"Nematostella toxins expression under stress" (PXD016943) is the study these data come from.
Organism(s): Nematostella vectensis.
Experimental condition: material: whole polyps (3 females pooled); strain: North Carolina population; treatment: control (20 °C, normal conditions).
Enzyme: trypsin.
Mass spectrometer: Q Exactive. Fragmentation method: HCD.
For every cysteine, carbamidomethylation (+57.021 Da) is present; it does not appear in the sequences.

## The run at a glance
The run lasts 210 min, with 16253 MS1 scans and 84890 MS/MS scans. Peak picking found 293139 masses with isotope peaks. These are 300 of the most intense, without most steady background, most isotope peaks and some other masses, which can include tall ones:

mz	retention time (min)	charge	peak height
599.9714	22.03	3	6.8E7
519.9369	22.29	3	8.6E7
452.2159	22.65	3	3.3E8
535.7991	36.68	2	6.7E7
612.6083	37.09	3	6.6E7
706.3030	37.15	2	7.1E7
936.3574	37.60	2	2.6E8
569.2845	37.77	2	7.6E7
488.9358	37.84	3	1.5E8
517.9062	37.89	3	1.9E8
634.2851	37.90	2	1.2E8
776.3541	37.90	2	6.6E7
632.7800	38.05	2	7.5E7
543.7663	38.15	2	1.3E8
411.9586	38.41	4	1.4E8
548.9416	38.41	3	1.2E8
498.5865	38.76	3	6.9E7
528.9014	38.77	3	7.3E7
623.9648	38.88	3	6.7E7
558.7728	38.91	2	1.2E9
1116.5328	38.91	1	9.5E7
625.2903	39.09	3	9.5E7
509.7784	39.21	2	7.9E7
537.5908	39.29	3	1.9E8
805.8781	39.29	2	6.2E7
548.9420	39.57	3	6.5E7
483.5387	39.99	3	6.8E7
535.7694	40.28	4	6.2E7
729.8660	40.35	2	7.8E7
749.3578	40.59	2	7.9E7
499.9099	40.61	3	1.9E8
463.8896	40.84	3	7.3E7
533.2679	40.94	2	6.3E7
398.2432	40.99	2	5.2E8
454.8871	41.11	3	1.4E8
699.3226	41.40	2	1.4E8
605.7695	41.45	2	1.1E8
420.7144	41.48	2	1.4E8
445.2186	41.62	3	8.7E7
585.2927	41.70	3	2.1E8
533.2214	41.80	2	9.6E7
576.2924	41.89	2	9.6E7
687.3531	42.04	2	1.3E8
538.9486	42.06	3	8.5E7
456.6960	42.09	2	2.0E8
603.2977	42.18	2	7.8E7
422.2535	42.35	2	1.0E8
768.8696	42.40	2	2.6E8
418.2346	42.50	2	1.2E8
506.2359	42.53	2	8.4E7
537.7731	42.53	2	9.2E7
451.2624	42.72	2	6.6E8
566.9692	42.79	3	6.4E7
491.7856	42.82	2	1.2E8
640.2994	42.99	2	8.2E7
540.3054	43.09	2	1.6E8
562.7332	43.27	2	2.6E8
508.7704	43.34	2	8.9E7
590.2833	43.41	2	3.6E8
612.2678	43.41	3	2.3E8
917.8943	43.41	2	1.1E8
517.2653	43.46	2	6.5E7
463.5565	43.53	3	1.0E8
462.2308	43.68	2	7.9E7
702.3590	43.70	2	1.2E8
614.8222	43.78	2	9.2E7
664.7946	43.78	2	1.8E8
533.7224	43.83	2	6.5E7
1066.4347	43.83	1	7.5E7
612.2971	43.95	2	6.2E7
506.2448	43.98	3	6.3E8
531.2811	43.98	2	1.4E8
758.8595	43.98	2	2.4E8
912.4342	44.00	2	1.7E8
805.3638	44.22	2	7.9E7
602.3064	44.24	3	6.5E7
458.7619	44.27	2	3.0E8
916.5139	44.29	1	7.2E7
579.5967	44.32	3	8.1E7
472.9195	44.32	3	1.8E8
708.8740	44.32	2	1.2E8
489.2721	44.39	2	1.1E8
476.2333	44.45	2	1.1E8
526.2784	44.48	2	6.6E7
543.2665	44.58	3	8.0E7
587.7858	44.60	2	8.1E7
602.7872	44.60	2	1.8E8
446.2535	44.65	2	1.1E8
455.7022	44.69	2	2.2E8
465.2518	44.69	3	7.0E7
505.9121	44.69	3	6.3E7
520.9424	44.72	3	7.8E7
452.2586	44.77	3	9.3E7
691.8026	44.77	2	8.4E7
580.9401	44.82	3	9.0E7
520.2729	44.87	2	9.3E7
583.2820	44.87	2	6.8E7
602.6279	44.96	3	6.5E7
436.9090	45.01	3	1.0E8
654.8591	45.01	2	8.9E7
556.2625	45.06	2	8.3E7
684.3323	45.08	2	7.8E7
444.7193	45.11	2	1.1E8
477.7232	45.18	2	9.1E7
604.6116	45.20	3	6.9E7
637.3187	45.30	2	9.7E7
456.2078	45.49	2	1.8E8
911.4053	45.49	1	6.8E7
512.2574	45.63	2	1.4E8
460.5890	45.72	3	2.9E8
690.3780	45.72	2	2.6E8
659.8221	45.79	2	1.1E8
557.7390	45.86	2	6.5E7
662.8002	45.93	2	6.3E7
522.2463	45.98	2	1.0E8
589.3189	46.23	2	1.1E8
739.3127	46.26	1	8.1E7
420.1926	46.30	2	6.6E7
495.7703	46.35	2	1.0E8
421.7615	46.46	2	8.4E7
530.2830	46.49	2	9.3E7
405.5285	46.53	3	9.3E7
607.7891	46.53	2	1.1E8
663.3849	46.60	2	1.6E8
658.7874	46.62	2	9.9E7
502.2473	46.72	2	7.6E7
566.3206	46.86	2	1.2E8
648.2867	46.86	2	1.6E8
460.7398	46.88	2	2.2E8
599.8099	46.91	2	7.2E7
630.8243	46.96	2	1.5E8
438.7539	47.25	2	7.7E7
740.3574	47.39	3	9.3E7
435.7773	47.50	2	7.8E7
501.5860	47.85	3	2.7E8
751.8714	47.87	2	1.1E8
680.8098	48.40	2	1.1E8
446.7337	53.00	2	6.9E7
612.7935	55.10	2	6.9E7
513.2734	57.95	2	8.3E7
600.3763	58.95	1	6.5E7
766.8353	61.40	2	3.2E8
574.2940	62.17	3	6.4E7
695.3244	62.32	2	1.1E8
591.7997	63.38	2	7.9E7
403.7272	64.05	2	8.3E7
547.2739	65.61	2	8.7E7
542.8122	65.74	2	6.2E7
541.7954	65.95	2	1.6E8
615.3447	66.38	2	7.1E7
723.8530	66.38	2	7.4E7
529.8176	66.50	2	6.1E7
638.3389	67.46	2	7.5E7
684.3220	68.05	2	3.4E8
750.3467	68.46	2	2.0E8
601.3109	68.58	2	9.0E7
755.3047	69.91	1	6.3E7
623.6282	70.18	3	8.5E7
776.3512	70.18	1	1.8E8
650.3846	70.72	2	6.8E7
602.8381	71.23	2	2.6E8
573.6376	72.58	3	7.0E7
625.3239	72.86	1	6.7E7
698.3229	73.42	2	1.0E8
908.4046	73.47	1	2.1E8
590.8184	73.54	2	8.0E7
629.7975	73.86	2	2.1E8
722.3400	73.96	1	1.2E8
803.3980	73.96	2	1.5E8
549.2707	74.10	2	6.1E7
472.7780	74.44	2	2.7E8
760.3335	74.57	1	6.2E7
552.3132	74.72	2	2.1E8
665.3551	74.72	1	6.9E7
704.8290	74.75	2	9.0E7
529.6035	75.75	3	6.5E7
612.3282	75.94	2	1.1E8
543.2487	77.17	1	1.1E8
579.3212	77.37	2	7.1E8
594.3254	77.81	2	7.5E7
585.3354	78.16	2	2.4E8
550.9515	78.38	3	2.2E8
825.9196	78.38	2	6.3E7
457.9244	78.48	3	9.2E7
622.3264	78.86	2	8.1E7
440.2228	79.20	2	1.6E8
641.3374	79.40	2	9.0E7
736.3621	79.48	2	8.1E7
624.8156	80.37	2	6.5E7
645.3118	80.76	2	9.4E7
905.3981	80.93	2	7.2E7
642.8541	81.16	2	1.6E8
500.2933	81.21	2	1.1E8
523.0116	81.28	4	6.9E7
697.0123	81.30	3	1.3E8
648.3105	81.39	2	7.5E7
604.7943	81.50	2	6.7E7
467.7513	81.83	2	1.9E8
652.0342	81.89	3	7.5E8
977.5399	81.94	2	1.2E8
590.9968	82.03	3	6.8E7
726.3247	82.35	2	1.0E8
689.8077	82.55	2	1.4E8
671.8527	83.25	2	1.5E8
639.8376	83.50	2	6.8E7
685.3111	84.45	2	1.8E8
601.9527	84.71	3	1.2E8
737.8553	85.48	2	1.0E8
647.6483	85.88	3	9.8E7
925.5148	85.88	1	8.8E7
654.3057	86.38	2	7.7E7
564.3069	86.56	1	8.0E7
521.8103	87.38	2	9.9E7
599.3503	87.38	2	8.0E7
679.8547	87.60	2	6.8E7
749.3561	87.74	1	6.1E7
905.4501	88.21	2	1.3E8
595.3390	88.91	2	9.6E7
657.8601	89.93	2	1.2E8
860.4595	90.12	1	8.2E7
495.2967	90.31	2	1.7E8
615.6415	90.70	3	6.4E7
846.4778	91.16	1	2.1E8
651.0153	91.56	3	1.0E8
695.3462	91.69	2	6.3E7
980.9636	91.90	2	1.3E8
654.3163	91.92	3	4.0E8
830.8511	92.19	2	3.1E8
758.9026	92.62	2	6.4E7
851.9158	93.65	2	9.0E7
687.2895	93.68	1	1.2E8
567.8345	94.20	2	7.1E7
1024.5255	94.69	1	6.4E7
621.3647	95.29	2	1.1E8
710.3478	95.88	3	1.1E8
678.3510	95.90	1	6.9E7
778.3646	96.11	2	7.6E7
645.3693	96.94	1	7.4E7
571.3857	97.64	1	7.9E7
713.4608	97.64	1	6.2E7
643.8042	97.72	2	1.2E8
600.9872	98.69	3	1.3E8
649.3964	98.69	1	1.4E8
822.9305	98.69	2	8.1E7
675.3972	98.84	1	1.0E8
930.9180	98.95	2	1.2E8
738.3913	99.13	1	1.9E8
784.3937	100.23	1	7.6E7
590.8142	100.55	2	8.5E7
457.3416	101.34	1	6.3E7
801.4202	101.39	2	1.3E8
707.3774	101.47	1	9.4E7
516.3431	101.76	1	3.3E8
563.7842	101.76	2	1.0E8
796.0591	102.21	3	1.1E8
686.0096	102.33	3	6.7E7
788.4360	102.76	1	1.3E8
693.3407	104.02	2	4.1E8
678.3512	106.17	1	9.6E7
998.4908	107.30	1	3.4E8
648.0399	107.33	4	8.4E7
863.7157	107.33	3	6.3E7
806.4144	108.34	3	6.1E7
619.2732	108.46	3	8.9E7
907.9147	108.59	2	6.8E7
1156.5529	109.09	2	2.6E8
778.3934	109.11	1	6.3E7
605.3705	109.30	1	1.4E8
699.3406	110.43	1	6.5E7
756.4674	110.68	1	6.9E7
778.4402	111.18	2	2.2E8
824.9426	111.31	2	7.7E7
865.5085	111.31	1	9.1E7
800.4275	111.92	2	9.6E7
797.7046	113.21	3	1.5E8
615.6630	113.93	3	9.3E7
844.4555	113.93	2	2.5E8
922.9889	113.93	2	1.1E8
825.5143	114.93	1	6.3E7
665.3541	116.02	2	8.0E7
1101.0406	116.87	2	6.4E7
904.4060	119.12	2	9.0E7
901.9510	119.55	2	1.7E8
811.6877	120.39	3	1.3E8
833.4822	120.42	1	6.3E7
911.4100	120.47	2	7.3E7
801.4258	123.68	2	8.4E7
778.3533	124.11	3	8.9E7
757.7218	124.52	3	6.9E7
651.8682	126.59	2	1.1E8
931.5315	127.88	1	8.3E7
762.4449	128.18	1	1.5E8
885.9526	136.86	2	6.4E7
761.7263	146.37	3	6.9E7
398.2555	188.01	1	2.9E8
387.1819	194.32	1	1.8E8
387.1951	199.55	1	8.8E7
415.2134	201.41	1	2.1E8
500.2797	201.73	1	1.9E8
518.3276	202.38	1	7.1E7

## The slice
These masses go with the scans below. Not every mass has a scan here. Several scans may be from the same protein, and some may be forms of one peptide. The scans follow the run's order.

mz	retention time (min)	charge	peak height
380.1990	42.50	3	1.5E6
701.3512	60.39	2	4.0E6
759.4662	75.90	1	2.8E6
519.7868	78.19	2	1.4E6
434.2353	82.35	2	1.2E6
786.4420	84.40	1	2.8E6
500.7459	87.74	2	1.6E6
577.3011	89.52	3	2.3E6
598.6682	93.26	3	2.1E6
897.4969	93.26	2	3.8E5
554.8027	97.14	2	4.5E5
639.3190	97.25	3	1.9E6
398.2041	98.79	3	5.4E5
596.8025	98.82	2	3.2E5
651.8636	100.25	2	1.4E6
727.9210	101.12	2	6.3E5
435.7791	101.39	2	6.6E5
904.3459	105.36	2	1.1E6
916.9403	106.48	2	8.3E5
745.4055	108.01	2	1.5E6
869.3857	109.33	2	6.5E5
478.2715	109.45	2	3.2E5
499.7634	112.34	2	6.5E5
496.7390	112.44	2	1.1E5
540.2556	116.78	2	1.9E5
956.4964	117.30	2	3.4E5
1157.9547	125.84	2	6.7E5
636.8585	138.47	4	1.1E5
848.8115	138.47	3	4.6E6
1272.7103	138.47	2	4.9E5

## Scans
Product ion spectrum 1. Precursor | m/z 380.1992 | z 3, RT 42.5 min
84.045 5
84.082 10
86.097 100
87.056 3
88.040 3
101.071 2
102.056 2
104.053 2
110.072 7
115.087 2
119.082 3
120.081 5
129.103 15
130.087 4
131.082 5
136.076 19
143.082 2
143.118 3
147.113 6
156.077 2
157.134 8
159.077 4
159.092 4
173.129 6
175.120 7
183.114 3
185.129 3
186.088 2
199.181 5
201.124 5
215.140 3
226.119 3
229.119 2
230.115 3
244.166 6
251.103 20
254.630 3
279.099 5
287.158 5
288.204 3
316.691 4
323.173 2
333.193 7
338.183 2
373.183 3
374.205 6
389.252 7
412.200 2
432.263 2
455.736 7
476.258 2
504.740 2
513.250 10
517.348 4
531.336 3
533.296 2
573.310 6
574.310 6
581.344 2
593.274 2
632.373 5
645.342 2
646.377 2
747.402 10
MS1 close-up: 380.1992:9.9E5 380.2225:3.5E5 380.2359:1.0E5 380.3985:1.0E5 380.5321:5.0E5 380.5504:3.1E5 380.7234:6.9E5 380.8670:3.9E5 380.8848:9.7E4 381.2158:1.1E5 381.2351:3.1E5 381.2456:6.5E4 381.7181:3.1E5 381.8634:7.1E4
Interpreted peaks: y1 +R = 175.120, y2 +L = 288.204, y3 +T = 389.252, y4 +K = 517.348, y5 +D = 632.373, y5²⁺ = 316.691, y6 +D = 747.402, y6²⁺ = 374.205, y7²⁺ +Y = 455.736, y8²⁺ +D = 513.250, b2 +ID = 229.119, y8-NH3²⁺ = 504.740, a2 = 201.124, int(TL) = 215.140, int(DY-CO) = 251.103, int(DY) = 279.099, Imm-K-NH3 = 84.082, Imm-L/I = 86.097, Imm-D = 88.040, Imm-Y = 136.076
Proposed sequence: IDYDDKTLR - confident

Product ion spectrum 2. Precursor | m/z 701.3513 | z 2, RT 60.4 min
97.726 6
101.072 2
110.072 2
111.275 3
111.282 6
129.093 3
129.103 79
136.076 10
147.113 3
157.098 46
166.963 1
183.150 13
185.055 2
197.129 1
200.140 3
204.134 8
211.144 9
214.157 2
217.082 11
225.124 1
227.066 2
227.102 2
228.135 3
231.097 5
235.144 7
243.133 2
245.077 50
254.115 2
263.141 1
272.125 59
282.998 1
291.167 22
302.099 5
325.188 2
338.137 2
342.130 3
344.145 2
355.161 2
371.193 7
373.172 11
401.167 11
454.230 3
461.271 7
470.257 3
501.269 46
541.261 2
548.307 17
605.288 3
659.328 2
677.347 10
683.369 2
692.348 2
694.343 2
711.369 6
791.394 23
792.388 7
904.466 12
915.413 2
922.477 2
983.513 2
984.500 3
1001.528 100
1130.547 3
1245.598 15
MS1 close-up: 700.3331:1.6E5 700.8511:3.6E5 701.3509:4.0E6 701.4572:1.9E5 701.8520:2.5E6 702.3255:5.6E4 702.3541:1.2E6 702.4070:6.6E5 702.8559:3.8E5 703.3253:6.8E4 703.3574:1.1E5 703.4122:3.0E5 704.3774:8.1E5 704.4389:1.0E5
Interpreted peaks: y1 +K = 147.113, y2 +G = 204.134, y3 +S = 291.167, y5 +GI = 461.271, y6 +S = 548.307, y7 +E = 677.347, y8 +N = 791.394, y9 +L = 904.466, y10 +P = 1001.528, y10²⁺ = 501.269, y12 +DE = 1245.598, b2 +GV = 157.098, b3 +D = 272.125, b4 +E = 401.167, y10-H2O = 983.513, y10-NH3 = 984.500, b3-H2O = 254.115, a2 = 129.103, a4 = 373.172, precursor-H2O²⁺ = 692.348, int(PL-CO) = 183.150, int(LN-CO) = 200.140, int(PL) = 211.144, int(ES) = 217.082, int(DE-H2O) = 227.066, int(EP) = 227.102, int(LN) = 228.135, int(DE) = 245.077, int(PLN) = 325.188, int(DEP) = 342.130, int(VDE) = 344.145, int(EPLN) = 454.230, int(PLNES) = 541.261
Proposed sequence: GVDEPLNESGISGK - confident

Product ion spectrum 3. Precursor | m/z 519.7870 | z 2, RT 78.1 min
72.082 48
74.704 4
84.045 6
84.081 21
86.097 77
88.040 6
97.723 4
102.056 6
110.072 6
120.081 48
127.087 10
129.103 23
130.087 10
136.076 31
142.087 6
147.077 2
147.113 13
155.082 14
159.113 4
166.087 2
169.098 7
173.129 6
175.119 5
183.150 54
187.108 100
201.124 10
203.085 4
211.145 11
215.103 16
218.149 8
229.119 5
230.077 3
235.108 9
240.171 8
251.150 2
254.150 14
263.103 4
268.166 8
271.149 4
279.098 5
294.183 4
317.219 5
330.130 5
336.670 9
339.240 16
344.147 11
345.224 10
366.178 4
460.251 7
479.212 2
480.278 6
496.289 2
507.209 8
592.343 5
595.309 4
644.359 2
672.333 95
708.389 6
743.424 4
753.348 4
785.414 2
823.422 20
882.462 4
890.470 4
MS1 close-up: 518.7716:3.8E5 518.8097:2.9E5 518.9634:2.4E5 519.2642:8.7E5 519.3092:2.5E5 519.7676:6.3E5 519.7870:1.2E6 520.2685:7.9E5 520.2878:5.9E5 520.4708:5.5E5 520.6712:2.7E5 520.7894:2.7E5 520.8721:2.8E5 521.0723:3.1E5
Interpreted peaks: y1 +R = 175.119, y3 +LG = 345.224, y4 +D = 460.251, y6 +PD = 672.333, y6²⁺ = 336.670, y7 +I = 785.414, y8 +P = 882.462, b3 +VGP = 254.150, a2 = 129.103, int(GPI) = 268.166, int(DDL) = 344.147, Imm-V = 72.082, Imm-L/I = 86.097, Imm-D = 88.040
Proposed sequence: VGPIPDDLGR - confident

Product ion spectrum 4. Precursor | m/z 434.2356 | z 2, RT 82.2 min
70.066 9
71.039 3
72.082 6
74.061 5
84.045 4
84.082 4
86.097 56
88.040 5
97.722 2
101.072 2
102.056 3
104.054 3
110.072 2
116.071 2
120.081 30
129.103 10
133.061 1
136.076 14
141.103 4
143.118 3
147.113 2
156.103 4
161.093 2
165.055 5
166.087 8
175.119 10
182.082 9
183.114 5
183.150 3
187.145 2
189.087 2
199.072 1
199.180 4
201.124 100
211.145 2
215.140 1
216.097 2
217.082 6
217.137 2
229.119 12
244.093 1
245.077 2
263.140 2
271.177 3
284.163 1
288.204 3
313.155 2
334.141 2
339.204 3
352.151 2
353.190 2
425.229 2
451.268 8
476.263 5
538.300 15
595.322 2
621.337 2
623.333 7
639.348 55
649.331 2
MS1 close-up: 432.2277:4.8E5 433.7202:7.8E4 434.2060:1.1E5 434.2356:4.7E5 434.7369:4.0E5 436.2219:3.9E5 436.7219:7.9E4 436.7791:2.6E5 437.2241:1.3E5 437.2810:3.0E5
Interpreted peaks: y1 +R = 175.119, y2 +I = 288.204, y3 +Y = 451.268, y4 +S = 538.300, y5 +T = 639.348, b2 +DI = 229.119, y2-NH3 = 271.177, y5-H2O = 621.337, a1 = 88.040, a2 = 201.124, precursor-H2O²⁺ = 425.229, int(TS-CO) = 161.093, int(IT-CO) = 187.145, int(TS) = 189.087, int(IT) = 215.140, int(TSY-H2O) = 334.141, int(TSY) = 352.151, Imm-T = 74.061, Imm-L/I = 86.097, Imm-Y = 136.076
Proposed sequence: DITSYIR - probable

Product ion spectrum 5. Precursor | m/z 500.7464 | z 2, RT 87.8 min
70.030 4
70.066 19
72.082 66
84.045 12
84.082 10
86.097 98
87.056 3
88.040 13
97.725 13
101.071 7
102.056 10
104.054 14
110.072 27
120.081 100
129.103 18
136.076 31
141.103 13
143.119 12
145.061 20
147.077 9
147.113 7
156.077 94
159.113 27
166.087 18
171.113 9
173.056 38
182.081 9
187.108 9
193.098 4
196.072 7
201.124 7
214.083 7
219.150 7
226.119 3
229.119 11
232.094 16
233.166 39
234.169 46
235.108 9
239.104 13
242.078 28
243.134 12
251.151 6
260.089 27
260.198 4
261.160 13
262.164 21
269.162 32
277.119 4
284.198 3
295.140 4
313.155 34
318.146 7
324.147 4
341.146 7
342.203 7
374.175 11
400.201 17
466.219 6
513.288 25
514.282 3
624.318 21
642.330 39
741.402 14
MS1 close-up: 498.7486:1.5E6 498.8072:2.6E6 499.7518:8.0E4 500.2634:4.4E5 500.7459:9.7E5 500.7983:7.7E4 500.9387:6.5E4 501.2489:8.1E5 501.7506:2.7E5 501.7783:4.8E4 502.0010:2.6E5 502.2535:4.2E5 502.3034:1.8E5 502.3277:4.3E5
Interpreted peaks: y1 +H = 156.077, y2 +L = 269.162, y3 +M = 400.201, y4 +L = 513.288, y5 +E = 642.330, y6 +V = 741.402, b2 +DG = 173.056, b3 +S = 260.089, y2-H2O = 251.151, y5-H2O = 624.318, b3-H2O = 242.078, b4-H2O = 341.146, a1 = 88.040, a2 = 145.061, a3 = 232.094, int(SV-CO) = 159.113, int(SV) = 187.108, int(VE-CO) = 201.124, int(VE) = 229.119, int(EL) = 243.134, int(VEL) = 342.203, int(ELM) = 374.175, Imm-V = 72.082, Imm-E-H2O = 84.045, Imm-L/I = 86.097, Imm-E = 102.056, Imm-M = 104.054, Imm-H = 110.072
Proposed sequence: DGSVELMLH - confident

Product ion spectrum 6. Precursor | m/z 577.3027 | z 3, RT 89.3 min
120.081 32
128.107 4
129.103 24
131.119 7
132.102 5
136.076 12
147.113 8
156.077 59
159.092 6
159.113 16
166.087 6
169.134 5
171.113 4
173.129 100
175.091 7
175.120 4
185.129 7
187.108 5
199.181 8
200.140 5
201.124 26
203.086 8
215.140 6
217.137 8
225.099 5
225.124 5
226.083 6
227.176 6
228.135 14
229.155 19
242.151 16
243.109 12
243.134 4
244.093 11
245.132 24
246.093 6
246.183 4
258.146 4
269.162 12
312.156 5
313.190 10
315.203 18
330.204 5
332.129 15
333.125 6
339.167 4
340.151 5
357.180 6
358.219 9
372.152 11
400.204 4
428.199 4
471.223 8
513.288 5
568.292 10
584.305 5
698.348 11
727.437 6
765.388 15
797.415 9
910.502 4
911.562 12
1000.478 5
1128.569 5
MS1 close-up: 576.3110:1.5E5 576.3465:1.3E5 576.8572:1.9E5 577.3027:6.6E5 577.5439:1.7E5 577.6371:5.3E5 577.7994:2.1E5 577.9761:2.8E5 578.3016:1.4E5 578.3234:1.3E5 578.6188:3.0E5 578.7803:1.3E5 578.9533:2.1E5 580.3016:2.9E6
Against scan 5, the neutral mass is about 729.41 Da heavier. Shared peaks include that scan's y1, y2, y3 and y4.
Interpreted peaks: y1 +H = 156.077, y2 +L = 269.162, y3 +M = 400.204, y4 +L = 513.288, y9 = 1000.478, y10 +K = 1128.569, y15²⁺ = 765.388, b2 +SL = 201.124, b3 +G = 258.146, b6-H2O = 471.223, b7-H2O = 584.305, a2 = 173.129, int(LGG) = 228.135, int(LML) = 358.219
Proposed sequence: SLGGSSLKDGSVELMLH - confident

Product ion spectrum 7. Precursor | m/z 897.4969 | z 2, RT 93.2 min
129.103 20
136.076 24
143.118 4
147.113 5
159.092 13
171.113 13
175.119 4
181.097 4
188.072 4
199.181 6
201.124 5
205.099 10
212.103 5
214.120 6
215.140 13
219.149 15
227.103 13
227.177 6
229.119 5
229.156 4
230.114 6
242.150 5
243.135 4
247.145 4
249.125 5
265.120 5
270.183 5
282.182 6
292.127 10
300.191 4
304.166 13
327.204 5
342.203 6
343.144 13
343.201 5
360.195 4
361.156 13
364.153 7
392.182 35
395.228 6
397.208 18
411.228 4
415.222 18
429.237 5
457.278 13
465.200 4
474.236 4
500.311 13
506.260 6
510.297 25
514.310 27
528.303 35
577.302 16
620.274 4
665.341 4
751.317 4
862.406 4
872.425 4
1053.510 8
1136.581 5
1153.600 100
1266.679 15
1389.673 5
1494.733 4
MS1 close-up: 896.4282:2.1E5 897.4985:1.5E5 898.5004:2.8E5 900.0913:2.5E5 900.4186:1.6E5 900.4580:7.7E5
Interpreted peaks: y1 +R = 175.119, y4 +PNK = 514.310, y7 +NED = 872.425, y10 +PAL = 1153.600, y10²⁺ = 577.302, y11 +I = 1266.679, b2 +IL = 227.177, b3 +D = 342.203, b4 +S = 429.237, b5 +V = 528.303, y10-NH3 = 1136.581, b4-H2O = 411.228, b5-H2O = 510.297, a2 = 199.181, a5 = 500.311, int(IPA) = 282.182, int(SVI) = 300.191, int(LDSV) = 415.222
Proposed sequence: ILDSVIPALNEDPNKR - confident

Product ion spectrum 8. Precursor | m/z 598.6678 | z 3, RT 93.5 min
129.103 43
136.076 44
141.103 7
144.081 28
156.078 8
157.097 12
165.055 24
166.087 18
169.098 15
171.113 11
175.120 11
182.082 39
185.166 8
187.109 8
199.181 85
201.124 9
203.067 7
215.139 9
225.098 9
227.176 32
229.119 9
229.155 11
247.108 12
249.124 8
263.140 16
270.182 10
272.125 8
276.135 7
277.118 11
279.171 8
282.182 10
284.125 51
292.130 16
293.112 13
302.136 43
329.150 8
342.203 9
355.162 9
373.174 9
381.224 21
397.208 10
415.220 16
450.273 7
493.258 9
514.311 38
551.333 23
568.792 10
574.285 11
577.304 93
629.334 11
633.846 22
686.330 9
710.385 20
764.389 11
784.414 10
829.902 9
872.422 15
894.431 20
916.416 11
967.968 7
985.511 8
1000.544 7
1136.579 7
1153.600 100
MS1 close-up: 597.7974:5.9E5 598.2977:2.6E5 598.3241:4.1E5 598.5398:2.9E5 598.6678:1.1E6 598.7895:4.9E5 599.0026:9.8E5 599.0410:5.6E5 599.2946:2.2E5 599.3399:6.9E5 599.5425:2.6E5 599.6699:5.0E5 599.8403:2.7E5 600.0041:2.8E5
The same neutral mass as scan 7, at another charge and at about the same time. The peaks in common include scan 7's b2, b3, y1, y4, y7, y10 and y10²⁺.
Interpreted peaks: y1 +R = 175.120, y4 +PNK = 514.311, y5 +D = 629.334, y7 +NE = 872.422, y8 +L = 985.511, y8²⁺ = 493.258, y10 +PA = 1153.600, y10²⁺ = 577.304, y11²⁺ +I = 633.846, y14²⁺ +DSV = 784.414, b2 +IL = 227.176, b3 +D = 342.203, y10-NH3 = 1136.579, y10-NH3²⁺ = 568.792, a2 = 199.181, int(IPA) = 282.182, int(DSV-H2O) = 284.125, int(DSV) = 302.136, int(LDSV) = 415.220
Proposed sequence: ILDSVIPALNEDPNKR - confident

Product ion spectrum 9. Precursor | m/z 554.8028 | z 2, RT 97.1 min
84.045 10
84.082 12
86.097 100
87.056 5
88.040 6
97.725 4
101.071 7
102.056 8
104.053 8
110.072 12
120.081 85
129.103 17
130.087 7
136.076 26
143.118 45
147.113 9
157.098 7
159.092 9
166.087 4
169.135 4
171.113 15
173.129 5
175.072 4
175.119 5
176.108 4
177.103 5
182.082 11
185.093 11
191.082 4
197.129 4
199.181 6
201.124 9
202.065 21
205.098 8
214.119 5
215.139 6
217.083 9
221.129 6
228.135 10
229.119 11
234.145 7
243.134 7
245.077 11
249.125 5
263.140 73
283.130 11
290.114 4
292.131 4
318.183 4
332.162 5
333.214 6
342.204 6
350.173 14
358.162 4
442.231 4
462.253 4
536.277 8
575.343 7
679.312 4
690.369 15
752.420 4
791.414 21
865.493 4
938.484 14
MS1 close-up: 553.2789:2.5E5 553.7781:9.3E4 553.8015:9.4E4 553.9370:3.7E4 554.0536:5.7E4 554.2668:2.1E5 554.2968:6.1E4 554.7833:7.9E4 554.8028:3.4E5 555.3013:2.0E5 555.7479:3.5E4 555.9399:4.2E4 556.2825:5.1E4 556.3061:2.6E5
Interpreted peaks: y1 +K = 147.113, y2 +S = 234.145, y3 +V = 333.214, y4 +E = 462.253, y5 +L = 575.343, y6 +D = 690.369, y7 +T = 791.414, y8 +F = 938.484, b2 +GL = 171.113, b3 +F = 318.183, y1-H2O = 129.103, y1-NH3 = 130.087, a2 = 143.118, int(DL-CO) = 201.124, int(LE-CO) = 215.139, int(TD) = 217.083, int(FT-CO) = 221.129, int(DL) = 229.119, int(LE) = 243.134, int(FT) = 249.125, int(LEV) = 342.204, int(DLE) = 358.162, Imm-E-H2O = 84.045, Imm-K-NH3 = 84.082, Imm-L/I = 86.097, Imm-D = 88.040, Imm-E = 102.056, Imm-F = 120.081
Proposed sequence: GLFTDLEVSK - confident

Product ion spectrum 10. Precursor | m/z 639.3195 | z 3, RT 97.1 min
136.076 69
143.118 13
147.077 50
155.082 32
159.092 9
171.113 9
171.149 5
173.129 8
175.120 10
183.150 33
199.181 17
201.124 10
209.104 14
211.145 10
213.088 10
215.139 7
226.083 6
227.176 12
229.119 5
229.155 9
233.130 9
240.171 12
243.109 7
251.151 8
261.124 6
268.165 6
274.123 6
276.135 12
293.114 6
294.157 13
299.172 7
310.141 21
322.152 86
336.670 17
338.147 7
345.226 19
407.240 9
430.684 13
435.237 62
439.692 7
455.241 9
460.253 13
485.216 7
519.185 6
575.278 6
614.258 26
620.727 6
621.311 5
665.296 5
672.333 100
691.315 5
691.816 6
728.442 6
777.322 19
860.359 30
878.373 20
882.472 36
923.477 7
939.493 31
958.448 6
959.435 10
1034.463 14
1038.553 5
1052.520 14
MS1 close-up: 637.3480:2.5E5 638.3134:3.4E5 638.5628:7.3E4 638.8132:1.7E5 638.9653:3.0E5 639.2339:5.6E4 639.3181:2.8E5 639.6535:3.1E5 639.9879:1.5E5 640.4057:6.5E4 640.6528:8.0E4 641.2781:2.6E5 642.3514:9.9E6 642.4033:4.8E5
Against scan 3, the neutral mass is about 877.38 Da heavier. Shared peaks include scan 3's y1, y3, y4, y6, y6²⁺ and y8.
Interpreted peaks: y1 +R = 175.120, y3 +LG = 345.226, y4 +D = 460.253, y5 +D = 575.278, y6 +P = 672.333, y6²⁺ = 336.670, y8 +PI = 882.472, y9 +G = 939.493, y10 +V = 1038.553, b2 +HA = 209.104, b3 +E = 338.147, b4 +F = 485.216, b4²⁺ = 243.109, b5 +E = 614.258, b6 +Y = 777.322, b7 +T = 878.373, b7²⁺ = 439.692, b9 +VG = 1034.463, b7-H2O = 860.359, b7-H2O²⁺ = 430.684, b8-H2O = 959.435, int(LG-CO) = 143.118, int(GP) = 155.082, int(LG) = 171.113, int(TV-CO) = 173.129, int(PI-CO) = 183.150, int(TV) = 201.124, int(PI) = 211.145, int(PD) = 213.088, int(DL) = 229.119, int(GPI) = 268.165, int(EY) = 293.114, Imm-Y = 136.076
Proposed sequence: HAEFEYTVGPIPDDLGR - probable

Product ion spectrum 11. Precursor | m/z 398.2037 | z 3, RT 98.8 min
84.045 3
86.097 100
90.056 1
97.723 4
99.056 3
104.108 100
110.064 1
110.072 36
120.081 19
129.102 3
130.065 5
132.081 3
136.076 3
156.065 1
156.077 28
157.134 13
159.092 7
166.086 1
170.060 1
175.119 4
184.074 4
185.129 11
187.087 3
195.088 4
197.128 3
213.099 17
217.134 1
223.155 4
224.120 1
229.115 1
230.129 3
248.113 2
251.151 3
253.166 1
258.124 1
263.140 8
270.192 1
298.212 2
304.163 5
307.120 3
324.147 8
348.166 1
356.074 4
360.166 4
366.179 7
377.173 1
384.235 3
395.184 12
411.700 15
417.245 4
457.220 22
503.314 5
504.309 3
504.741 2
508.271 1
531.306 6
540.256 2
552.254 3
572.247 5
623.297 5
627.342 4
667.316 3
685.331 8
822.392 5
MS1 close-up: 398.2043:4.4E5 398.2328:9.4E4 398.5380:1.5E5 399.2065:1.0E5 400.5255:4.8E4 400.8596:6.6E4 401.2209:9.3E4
Interpreted peaks: y1 +H = 156.077, y2 +G = 213.099, y3 +F = 360.166, y4 +P = 457.220, y4²⁺ = 229.115, y5 +D = 572.247, y6 +I = 685.331, y7 +H = 822.392, y7²⁺ = 411.700, y8²⁺ +W = 504.741, y9²⁺ +A = 540.256, b2 +IA = 185.129, b4 +WH = 508.271, y2-H2O = 195.088, y6-H2O = 667.316, a2 = 157.134, int(HI-CO) = 223.155, int(AW-CO) = 230.129, int(HI) = 251.151, int(AW) = 258.124, int(WH) = 324.147, int(HID) = 366.179, int(AWH) = 395.184, int(WHID) = 552.254, Imm-L/I = 86.097, Imm-H = 110.072, Imm-F = 120.081, Imm-W = 159.092
Proposed sequence: IAWHIDPFGH - confident

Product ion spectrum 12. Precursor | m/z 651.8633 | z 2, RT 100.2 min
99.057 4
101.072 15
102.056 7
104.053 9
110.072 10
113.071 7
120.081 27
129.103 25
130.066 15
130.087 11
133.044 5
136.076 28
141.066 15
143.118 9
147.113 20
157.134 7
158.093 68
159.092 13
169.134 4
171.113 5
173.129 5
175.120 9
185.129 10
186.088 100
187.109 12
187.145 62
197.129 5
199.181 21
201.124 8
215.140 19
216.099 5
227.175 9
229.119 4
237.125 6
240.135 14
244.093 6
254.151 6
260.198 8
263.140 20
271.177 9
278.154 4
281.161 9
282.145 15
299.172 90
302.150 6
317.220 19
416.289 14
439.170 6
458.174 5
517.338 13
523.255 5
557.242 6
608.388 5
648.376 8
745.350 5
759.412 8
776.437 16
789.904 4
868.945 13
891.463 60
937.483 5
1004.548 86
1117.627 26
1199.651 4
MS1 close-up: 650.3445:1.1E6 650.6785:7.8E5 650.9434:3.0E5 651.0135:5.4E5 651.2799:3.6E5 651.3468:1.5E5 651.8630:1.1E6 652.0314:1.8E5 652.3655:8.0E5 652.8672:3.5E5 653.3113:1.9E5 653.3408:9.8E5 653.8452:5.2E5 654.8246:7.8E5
Interpreted peaks: y1 +K = 147.113, y2 +L = 260.198, y3 +G = 317.220, y4 +V = 416.289, y5 +T = 517.338, y6 +M = 648.376, y7 +Q = 776.437, y8 +D = 891.463, y9 +I = 1004.548, y10 +I = 1117.627, b2 +NA = 186.088, b3 +I = 299.172, y1-H2O = 129.103, y1-NH3 = 130.087, y7-NH3 = 759.412, b3-H2O = 281.161, b3-NH3 = 282.145, a2 = 158.093, a3 = 271.177, int(GL-CO) = 143.118, int(AI-CO) = 157.134, int(GL) = 171.113, int(TV-CO) = 173.129, int(AI) = 185.129, int(II-CO) = 199.181, int(TV) = 201.124, int(DQ-CO) = 216.099, int(II) = 227.175, int(ID) = 229.119, int(DQ) = 244.093, Imm-Q = 101.072, Imm-M = 104.053
Proposed sequence: NAIIDQMTVGLK - confident

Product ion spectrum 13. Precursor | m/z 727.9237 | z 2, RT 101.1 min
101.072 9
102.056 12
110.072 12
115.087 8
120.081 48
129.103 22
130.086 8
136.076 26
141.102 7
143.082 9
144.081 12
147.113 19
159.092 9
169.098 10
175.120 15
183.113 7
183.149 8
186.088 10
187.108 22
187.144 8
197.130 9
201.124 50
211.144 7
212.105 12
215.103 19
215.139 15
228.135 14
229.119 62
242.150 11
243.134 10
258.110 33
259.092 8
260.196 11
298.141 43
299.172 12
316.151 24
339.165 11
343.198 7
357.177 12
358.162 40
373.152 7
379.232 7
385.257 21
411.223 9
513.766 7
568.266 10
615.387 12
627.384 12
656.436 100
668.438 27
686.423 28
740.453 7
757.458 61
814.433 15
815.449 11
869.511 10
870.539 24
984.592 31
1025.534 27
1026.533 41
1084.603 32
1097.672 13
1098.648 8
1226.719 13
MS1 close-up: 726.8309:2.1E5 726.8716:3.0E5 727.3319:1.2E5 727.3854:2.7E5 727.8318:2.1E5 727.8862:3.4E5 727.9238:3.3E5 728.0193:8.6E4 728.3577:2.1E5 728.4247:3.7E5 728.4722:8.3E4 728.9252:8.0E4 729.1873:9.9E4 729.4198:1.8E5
Interpreted peaks: y1 +K = 147.113, y2 +L = 260.196, y5 +NQL = 615.387, y6 +A = 686.423, y7 +A = 757.458, y7²⁺ = 379.232, y8 +L = 870.539, y9 +N = 984.592, y10 +L = 1097.672, y11 +E = 1226.719, b2 +VE = 229.119, b3 +E = 358.162, y1-H2O = 129.103, y1-NH3 = 130.086, b5-NH3 = 568.266, a2 = 201.124, int(NLA) = 299.172, int(ELN-H2O) = 339.165, int(ELN) = 357.177, Imm-Q = 101.072, Imm-E = 102.056
Proposed sequence: VEELNLAANQLLK - probable

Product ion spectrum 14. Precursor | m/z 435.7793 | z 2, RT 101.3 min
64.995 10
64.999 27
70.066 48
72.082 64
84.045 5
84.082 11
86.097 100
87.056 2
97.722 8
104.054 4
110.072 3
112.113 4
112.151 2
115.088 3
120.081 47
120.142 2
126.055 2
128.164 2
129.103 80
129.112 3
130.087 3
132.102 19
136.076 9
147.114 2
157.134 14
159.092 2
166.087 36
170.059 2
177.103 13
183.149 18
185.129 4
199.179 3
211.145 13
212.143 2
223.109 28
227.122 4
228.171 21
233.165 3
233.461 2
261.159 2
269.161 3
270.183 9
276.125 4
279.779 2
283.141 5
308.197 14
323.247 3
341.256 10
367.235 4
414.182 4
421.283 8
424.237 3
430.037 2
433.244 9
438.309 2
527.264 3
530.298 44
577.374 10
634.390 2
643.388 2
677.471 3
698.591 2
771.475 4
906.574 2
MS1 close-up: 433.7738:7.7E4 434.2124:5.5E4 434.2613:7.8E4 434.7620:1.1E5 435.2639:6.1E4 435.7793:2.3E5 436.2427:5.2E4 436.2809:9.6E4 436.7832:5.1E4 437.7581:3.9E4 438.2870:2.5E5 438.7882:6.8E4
Interpreted peaks: y1 +F = 166.087, y2 +G = 223.109, y4 +PL = 433.244, y5 +P = 530.298, y6 +L = 643.388, y7 +K = 771.475, b2 +VK = 228.171, b3 +L = 341.256, b4 +P = 438.309, b2-NH3 = 211.145, b3-H2O = 323.247, b4-NH3 = 421.283, int(LPP) = 308.197, Imm-P = 70.066, Imm-V = 72.082, Imm-K-NH3 = 84.082, Imm-L/I = 86.097, Imm-F = 120.081
Proposed sequence: VKLPPLGF - confident

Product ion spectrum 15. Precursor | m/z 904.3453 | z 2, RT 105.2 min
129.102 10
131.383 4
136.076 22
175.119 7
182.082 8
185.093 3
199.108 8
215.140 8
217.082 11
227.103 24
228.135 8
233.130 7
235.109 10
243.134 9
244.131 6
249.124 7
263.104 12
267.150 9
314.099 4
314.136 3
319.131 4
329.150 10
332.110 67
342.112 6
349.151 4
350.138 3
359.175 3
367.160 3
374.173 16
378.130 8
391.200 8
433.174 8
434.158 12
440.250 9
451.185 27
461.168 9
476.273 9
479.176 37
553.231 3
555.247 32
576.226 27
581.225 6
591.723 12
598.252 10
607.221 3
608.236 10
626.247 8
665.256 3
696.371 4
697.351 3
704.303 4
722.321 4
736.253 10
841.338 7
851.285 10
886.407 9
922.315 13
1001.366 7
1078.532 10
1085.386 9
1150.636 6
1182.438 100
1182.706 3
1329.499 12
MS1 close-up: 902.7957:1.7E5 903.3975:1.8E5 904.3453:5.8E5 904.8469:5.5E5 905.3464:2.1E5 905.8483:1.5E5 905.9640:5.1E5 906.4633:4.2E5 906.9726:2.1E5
Interpreted peaks: y1 +Y = 182.082, y2 +C = 342.112, y4 +PH = 576.226, y5 +C = 736.253, y6 +D = 851.285, y7 +A = 922.315, y8 +Y = 1085.386, y9 +P = 1182.438, y9²⁺ = 591.723, y10²⁺ +F = 665.256, b2 +TD = 217.082, b3 +D = 332.110, b4 +F = 479.176, b5 +F = 626.247, b11 = 1329.499, b3-H2O = 314.099, b4-H2O = 461.168, b5-H2O = 608.236, a4 = 451.185, a5 = 598.252, int(YA) = 235.109, int(DF) = 263.104, int(YAD) = 350.138, int(DDF) = 378.130, int(PYADC) = 607.221, Imm-Y = 136.076
Proposed sequence: TDDFFPYADCPHCY - confident

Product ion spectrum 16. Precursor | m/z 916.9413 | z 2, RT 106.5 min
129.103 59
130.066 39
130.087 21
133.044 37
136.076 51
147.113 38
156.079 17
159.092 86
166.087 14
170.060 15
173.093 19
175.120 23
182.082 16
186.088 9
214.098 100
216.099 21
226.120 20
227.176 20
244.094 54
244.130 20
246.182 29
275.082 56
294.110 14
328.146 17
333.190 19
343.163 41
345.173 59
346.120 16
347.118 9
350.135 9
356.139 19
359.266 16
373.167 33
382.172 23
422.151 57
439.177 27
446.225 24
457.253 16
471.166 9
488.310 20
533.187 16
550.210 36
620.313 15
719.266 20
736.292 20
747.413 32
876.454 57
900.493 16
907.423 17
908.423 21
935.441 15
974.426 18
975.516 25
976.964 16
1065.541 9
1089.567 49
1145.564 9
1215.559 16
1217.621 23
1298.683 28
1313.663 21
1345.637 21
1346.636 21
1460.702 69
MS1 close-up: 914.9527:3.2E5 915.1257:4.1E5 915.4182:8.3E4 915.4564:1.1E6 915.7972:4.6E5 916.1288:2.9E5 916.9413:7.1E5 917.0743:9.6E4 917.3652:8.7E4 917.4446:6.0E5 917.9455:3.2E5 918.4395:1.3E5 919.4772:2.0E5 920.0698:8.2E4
Interpreted peaks: y1 +K = 147.113, y2 +V = 246.182, y3 +I = 359.266, y4 +E = 488.310, y6 +MQ = 747.413, y7 +E = 876.454, y8 +V = 975.516, y9 +N = 1089.567, y10 +Q = 1217.621, y12 +DQ = 1460.702, b2 +WW = 373.167, y1-H2O = 129.103, y1-NH3 = 130.087, a2 = 345.173, precursor-NH3²⁺ = 908.423, int(NVE) = 343.163, Imm-W = 159.092
Proposed sequence: WWDQQNVEMQEIVK - confident

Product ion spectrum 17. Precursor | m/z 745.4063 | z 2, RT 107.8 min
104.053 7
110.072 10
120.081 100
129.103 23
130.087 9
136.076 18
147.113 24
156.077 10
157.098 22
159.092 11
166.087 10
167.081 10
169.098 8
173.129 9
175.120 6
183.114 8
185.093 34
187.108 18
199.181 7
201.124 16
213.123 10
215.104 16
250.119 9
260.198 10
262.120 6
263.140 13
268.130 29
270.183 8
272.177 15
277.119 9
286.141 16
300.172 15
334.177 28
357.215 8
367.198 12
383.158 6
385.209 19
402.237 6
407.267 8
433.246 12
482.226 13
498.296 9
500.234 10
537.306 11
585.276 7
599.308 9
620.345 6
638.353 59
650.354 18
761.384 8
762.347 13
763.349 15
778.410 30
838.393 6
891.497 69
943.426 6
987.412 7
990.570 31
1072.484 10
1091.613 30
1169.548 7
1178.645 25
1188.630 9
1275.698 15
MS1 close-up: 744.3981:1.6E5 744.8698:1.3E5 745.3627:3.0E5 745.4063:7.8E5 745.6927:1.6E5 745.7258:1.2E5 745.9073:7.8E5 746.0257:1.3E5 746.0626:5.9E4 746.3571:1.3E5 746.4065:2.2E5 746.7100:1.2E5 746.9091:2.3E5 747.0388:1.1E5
Interpreted peaks: y1 +K = 147.113, y2 +I = 260.198, y3 +F = 407.267, y5 +NE = 650.354, y6 +Q = 778.410, y7 +I = 891.497, y8 +V = 990.570, y9 +T = 1091.613, y10 +S = 1178.645, y11 +P = 1275.698, y11²⁺ = 638.353, b2 +VD = 215.104, b5 +PST = 500.234, b6 +V = 599.308, y1-H2O = 129.103, y1-NH3 = 130.087, y6-NH3 = 761.384, y9-H2O²⁺ = 537.306, b5-H2O = 482.226, a2 = 187.108, int(PS-CO) = 157.098, int(PS-H2O) = 167.081, int(TV-CO) = 173.129, int(TV-H2O) = 183.114, int(PS) = 185.093, int(TV) = 201.124, int(PST-H2O) = 268.130, int(EF) = 277.119, int(PST) = 286.141, int(PSTV) = 385.209, int(PSTVI) = 498.296, Imm-F = 120.081
Proposed sequence: VDPSTVIQNEFIK - confident

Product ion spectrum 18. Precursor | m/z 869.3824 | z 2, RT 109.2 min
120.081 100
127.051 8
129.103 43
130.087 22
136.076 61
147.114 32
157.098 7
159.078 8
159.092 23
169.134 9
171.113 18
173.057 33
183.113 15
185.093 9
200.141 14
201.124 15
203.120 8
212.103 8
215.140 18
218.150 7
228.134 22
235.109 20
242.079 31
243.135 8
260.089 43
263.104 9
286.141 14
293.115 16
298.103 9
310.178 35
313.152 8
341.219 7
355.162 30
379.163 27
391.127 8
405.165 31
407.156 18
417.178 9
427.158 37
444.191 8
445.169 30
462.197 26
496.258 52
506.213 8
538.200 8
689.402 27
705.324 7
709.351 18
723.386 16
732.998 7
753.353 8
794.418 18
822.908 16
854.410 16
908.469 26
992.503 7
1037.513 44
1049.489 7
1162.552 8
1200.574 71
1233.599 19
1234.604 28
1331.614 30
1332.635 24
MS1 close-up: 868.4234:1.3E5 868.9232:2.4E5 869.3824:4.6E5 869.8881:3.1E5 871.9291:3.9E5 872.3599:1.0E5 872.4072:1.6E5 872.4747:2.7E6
Interpreted peaks: y1 +K = 147.114, y2 +Y = 310.178, y3 +W = 496.258, y5 +NL = 723.386, y6 +A = 794.418, y7 +N = 908.469, y8 +E = 1037.513, y9 +Y = 1200.574, y10 +M = 1331.614, b3 +GSD = 260.089, b4 +F = 407.156, b5 +M = 538.200, y1-H2O = 129.103, y1-NH3 = 130.087, b2-H2O = 127.051, b3-H2O = 242.079, a4 = 379.163, int(NL-CO) = 200.141, int(NL) = 228.134, int(DF-CO) = 235.109, int(DF) = 263.104, int(YE) = 293.115, Imm-F = 120.081, Imm-Y = 136.076, Imm-W = 159.092
Proposed sequence: GSDFMYENANLWYK - probable

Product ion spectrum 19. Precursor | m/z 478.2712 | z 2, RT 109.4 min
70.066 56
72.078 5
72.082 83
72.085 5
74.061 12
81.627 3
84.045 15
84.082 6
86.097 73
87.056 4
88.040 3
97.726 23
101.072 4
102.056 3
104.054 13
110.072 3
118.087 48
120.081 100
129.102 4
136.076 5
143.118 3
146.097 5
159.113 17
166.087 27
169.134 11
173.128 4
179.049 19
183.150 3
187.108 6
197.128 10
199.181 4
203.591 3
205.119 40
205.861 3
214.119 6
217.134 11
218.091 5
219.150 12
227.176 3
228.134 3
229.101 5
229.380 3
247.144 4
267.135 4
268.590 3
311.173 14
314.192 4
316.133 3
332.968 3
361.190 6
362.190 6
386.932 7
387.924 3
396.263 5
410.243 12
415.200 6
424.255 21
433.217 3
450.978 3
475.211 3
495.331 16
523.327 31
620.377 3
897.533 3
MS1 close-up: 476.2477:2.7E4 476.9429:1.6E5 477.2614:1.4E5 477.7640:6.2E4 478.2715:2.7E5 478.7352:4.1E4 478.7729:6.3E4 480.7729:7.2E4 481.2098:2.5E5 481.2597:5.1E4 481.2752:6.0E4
Interpreted peaks: y1 +V = 118.087, y2 +S = 205.119, y4 +PM = 433.217, b2 +VP = 197.128, b4 +VN = 410.243, b5 +L = 523.327, b6 +P = 620.377, y2-H2O = 187.108, y4-H2O = 415.200, a2 = 169.134, a5 = 495.331, int(VN) = 214.119, int(NL) = 228.134, int(PM) = 229.101, int(PVN) = 311.173, int(PMS) = 316.133, int(PVNL) = 424.255, Imm-P = 70.066, Imm-V = 72.082, Imm-L/I = 86.097, Imm-N = 87.056, Imm-M = 104.054
Proposed sequence: VPVNLPMSV - confident

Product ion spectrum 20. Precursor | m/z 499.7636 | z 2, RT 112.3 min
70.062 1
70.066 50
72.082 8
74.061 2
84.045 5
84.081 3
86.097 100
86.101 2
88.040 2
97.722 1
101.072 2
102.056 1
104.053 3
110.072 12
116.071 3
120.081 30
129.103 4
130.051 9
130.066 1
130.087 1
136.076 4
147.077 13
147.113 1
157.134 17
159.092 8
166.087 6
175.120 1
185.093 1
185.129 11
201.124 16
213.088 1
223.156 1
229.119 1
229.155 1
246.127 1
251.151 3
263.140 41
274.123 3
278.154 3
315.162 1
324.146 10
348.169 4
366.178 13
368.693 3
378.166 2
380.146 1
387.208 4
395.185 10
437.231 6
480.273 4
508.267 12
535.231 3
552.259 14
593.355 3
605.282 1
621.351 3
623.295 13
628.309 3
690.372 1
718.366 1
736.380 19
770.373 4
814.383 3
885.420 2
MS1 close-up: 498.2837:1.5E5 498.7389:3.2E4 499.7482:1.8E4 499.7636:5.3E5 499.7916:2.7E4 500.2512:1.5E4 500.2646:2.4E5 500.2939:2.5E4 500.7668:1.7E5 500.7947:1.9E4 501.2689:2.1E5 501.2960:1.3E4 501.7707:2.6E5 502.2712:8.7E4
Against scan 11, this peptide measures about 194.08 Da lighter. The peaks in common include scan 11's b2 and b4. Moved by the same mass: that scan's y3 to 166.087 (y1 here), y4 to 263.140 (y2 here), y5 to 378.166 (y3 here), y7 to 628.309 (y5 here).
Interpreted peaks: y1 +F = 166.087, y2 +P = 263.140, y3 +D = 378.166, y5 +HI = 628.309, y6 +W = 814.383, y7 +A = 885.420, b2 +IA = 185.129, b4 +WH = 508.267, b5 +I = 621.351, b6 +D = 736.380, b6²⁺ = 368.693, b6-H2O = 718.366, a2 = 157.134, a4 = 480.273, a5 = 593.355, int(DP-CO) = 185.093, int(ID-CO) = 201.124, int(DP) = 213.088, int(HI-CO) = 223.156, int(ID) = 229.119, int(HI) = 251.151, int(WH) = 324.146, int(HID) = 366.178, int(AWH) = 395.185, int(WHI) = 437.231, int(WHID) = 552.259, Imm-P = 70.066, Imm-L/I = 86.097, Imm-D = 88.040, Imm-H = 110.072, Imm-F = 120.081, Imm-W = 159.092
Proposed sequence: IAWHIDPF - confident

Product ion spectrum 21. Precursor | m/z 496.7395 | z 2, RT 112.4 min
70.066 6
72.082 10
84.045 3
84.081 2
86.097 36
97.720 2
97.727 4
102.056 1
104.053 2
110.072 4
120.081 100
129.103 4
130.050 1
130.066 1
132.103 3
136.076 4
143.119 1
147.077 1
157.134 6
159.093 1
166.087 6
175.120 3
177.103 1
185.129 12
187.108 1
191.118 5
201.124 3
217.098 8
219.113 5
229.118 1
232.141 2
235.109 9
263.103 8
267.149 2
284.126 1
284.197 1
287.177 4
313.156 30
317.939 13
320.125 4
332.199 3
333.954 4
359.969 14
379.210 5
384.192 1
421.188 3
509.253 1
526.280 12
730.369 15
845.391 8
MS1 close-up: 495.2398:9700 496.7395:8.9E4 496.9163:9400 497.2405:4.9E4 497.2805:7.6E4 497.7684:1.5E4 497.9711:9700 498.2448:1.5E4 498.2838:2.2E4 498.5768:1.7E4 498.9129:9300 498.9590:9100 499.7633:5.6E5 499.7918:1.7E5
Interpreted peaks: y1 +R = 175.120, y2 +G = 232.141, y3 +F = 379.210, y4 +F = 526.280, y6 +GF = 730.369, y7 +D = 845.391, b2 +FD = 263.103, b3 +G = 320.125, y4-NH3 = 509.253, a2 = 235.109, Imm-F = 120.081
Proposed sequence: FDGFFFGR - confident

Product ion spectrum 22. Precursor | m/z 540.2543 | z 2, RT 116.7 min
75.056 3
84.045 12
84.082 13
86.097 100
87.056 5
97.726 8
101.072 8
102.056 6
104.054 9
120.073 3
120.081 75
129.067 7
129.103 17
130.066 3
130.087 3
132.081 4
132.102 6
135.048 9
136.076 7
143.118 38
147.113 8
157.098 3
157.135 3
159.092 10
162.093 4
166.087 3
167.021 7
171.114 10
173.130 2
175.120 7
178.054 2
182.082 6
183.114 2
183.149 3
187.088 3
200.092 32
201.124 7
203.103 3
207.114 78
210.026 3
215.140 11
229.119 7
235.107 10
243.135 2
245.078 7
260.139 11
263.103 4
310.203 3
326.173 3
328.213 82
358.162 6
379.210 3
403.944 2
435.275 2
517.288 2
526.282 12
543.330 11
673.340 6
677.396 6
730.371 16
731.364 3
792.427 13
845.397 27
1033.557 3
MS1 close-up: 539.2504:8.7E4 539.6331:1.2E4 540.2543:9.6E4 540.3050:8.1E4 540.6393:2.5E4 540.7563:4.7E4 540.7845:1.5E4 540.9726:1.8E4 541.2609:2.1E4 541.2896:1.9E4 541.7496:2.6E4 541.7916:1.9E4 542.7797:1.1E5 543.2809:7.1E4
Against scan 21, the neutral mass is about 87.03 Da heavier. Recurring here: that scan's y1, y3, y4, y6 and y7.
Interpreted peaks: y1 +R = 175.120, y3 +FG = 379.210, y4 +F = 526.282, y6 +GF = 730.371, y7 +D = 845.397, b2 +SF = 235.107, a2 = 207.114, Imm-F = 120.081
Proposed sequence: SFDGFFFGR - probable

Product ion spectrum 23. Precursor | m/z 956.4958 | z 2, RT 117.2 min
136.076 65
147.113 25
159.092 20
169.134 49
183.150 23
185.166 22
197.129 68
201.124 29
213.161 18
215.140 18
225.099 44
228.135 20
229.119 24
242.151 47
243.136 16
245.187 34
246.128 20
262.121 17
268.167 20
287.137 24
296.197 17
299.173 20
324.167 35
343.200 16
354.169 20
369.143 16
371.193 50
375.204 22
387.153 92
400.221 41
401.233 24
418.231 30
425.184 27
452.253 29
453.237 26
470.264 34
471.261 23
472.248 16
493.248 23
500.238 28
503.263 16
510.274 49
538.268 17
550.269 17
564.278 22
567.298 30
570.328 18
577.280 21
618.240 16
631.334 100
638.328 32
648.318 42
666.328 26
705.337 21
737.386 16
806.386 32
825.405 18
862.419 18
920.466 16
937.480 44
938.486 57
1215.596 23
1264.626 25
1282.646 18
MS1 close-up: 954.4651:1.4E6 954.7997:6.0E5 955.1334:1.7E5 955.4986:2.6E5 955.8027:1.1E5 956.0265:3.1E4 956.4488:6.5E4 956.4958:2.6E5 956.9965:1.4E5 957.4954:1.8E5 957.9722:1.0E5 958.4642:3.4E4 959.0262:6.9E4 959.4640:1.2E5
Interpreted peaks: y2 +LL = 245.187, y6 = 631.334, y9 +SGS = 862.419, y13 = 1215.596, b2 +QL = 242.151, b3 +E = 371.193, b4 +V = 470.264, b3-NH3 = 354.169, b4-H2O = 452.253, b4-NH3 = 453.237, b7-NH3 = 737.386, b13-NH3 = 1264.626, a3 = 343.200, int(AQS) = 287.137, int(PSSD) = 387.153, int(PSSDL) = 500.238
Proposed sequence: QLEVLNGPAQSGSPSSDLL - probable

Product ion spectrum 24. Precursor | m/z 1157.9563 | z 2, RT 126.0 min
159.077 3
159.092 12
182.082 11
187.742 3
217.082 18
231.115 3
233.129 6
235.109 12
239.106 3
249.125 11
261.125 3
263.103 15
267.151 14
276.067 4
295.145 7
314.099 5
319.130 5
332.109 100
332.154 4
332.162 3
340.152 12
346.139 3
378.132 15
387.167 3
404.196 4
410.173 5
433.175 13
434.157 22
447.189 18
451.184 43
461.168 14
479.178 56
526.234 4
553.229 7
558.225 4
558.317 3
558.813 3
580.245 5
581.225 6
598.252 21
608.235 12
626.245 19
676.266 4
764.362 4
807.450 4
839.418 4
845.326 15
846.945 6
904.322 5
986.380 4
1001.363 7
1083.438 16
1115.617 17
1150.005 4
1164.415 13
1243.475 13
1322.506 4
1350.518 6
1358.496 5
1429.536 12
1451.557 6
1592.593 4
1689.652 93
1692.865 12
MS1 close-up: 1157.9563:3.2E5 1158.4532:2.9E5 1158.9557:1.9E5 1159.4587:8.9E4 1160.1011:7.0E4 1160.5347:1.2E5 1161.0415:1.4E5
Compared with scan 15, the neutral mass is about 507.22 Da heavier. The peaks in common include that scan's b2, b3, b4, b5 and y1. Shifted by that mass: scan 15's y4 to 1083.438 (y8 here), y5 to 1243.475 (y9 here), y6 to 1358.496 (y10 here), y7 to 1429.536 (y11 here), y8 to 1592.593 (y12 here).
Interpreted peaks: y1 +Y = 182.082, y2 +G = 239.106, y3 +T = 340.152, y4 +W = 526.234, y7 +HCY = 986.380, y8 +P = 1083.438, y9 +C = 1243.475, y10 +D = 1358.496, y11 +A = 1429.536, y12 +Y = 1592.593, y13 +P = 1689.652, y13²⁺ = 845.326, b2 +TD = 217.082, b3 +D = 332.109, b4 +F = 479.178, b5 +F = 626.245, b3-H2O = 314.099, b4-H2O = 461.168, b5-H2O = 608.235, a4 = 451.184, a5 = 598.252, int(TG) = 159.077, int(PY-CO) = 233.129, int(YA) = 235.109, int(PY) = 261.125, int(DF) = 263.103, int(FF-CO) = 267.151, int(DC) = 276.067, int(FF) = 295.145, int(PYA) = 332.162, int(DDF) = 378.132, int(DFF) = 410.173, int(PYAD) = 447.189, Imm-W = 159.092
Proposed sequence: TDDFFPYADCPHCYWTGY - confident

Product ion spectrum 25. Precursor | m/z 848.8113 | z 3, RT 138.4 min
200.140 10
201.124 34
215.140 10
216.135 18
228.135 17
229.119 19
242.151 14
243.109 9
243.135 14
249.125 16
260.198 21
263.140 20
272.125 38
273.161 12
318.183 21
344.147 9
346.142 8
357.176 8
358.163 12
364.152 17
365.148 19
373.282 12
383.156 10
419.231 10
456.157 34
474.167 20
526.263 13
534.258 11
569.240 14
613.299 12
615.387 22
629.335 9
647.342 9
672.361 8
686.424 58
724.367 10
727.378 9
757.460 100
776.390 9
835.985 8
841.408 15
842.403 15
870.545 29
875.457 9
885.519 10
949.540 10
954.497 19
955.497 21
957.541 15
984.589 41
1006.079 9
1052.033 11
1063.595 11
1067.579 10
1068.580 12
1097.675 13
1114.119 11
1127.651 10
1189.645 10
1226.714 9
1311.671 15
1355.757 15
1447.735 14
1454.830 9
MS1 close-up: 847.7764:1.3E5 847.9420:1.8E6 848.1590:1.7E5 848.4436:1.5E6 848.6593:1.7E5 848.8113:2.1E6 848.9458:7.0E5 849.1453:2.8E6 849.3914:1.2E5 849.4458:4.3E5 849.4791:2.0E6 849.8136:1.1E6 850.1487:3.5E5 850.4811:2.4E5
Compared with scan 13, the neutral mass is about 1089.58 Da heavier. Recurring here: scan 13's y2, y5, y6, y7, y8, y9, y10 and y11. Shifted by that mass: that scan's b3 to 1447.735 (b13 here).
Interpreted peaks: y2 +LK = 260.198, y3 +L = 373.282, y5 +NQ = 615.387, y6 +A = 686.424, y7 +A = 757.460, y8 +L = 870.545, y9 +N = 984.589, y10 +L = 1097.675, y11 +E = 1226.714, y12 +E = 1355.757, y13 +V = 1454.830, y17²⁺ = 949.540, y18²⁺ +L = 1006.079, y19²⁺ +D = 1063.595, y20²⁺ +T = 1114.119, b3 +GLF = 318.183, b4 +T = 419.231, b5 +D = 534.258, b6 +L = 647.342, b7 +E = 776.390, b8 +V = 875.457, b11 +SKV = 1189.645, b13 +EE = 1447.735, b13²⁺ = 724.367, b6-H2O = 629.335, int(LN-CO) = 200.140, int(DL-CO) = 201.124, int(LE-CO) = 215.140, int(SK) = 216.135, int(LN) = 228.135, int(DL) = 229.119, int(QL) = 242.151, int(NQ) = 243.109, int(LE) = 243.135, int(FT) = 249.125, int(FTD-H2O) = 346.142, int(ELN) = 357.176, int(DLE) = 358.163, int(FTD) = 364.152
Proposed sequence: GLFTDLEVSKVEELNLAANQLLK - confident

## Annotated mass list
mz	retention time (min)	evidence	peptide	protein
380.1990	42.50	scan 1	IDYDDKTLR	Alpha-mannosidase (A7SFA1)
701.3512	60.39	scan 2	GVDEPLNESGISGK	Alpha-mannosidase (A7SFA1)
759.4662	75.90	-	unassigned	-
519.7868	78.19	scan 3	VGPIPDDLGR	Alpha-mannosidase (A7SFA1)
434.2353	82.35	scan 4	DITSYIR	Alpha-mannosidase (A7SFA1)
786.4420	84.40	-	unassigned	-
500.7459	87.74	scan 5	DGSVELMLH	Alpha-mannosidase (A7SFA1)
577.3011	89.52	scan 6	SLGGSSLKDGSVELMLH	Alpha-mannosidase (A7SFA1)
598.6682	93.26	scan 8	ILDSVIPALNEDPNKR	Alpha-mannosidase (A7SFA1)
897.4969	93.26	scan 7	ILDSVIPALNEDPNKR	Alpha-mannosidase (A7SFA1)
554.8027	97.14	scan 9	GLFTDLEVSK	Alpha-mannosidase (A7SFA1)
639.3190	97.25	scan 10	HAEFEYTVGPIPDDLGR	Alpha-mannosidase (A7SFA1)
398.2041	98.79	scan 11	IAWHIDPFGH	Alpha-mannosidase (A7SFA1)
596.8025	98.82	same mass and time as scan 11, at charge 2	IAWHIDPFGH	Alpha-mannosidase (A7SFA1)
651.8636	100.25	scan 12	NAIIDQMTVGLK	Alpha-mannosidase (A7SFA1)
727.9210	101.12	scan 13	VEELNLAANQLLK	Alpha-mannosidase (A7SFA1)
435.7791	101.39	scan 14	VKLPPLGF	Alpha-mannosidase (A7SFA1)
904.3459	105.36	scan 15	TDDFFPYADCPHCY	Alpha-mannosidase (A7SFA1)
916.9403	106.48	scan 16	WWDQQNVEMQEIVK	Alpha-mannosidase (A7SFA1)
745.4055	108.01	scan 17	VDPSTVIQNEFIK	Alpha-mannosidase (A7SFA1)
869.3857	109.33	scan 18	GSDFMYENANLWYK	Alpha-mannosidase (A7SFA1)
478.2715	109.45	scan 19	VPVNLPMSV	Alpha-mannosidase (A7SFA1)
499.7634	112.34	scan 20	IAWHIDPF	Alpha-mannosidase (A7SFA1)
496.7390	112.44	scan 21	FDGFFFGR	Alpha-mannosidase (A7SFA1)
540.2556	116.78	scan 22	SFDGFFFGR	Alpha-mannosidase (A7SFA1)
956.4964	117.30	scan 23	QLEVLNGPAQSGSPSSDLL	Alpha-mannosidase (A7SFA1)
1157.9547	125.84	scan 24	TDDFFPYADCPHCYWTGY	Alpha-mannosidase (A7SFA1)
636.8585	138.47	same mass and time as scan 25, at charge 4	GLFTDLEVSKVEELNLAANQLLK	Alpha-mannosidase (A7SFA1)
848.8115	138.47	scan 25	GLFTDLEVSKVEELNLAANQLLK	Alpha-mannosidase (A7SFA1)
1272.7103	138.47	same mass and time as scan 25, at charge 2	GLFTDLEVSKVEELNLAANQLLK	Alpha-mannosidase (A7SFA1)

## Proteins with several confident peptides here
- Scans 1, 2, 3, 4, 5, 6, 7, 8, 9, 10, 11, 12, 13, 14, 15, 16, 17, 18, 19, 20, 21, 22, 23, 24 and 25: 24 peptides of Alpha-mannosidase (NEMVEDRAFT_v1g244860, A7SFA1). These scans cover residues 77-92, 104-117, 143-154, 168-177, 189-206, 295-308, 348-365, 388-406, 496-511, 552-559, 580-592, 687-703, 774-790, 800-813 and 917-939 of its 1018 residues.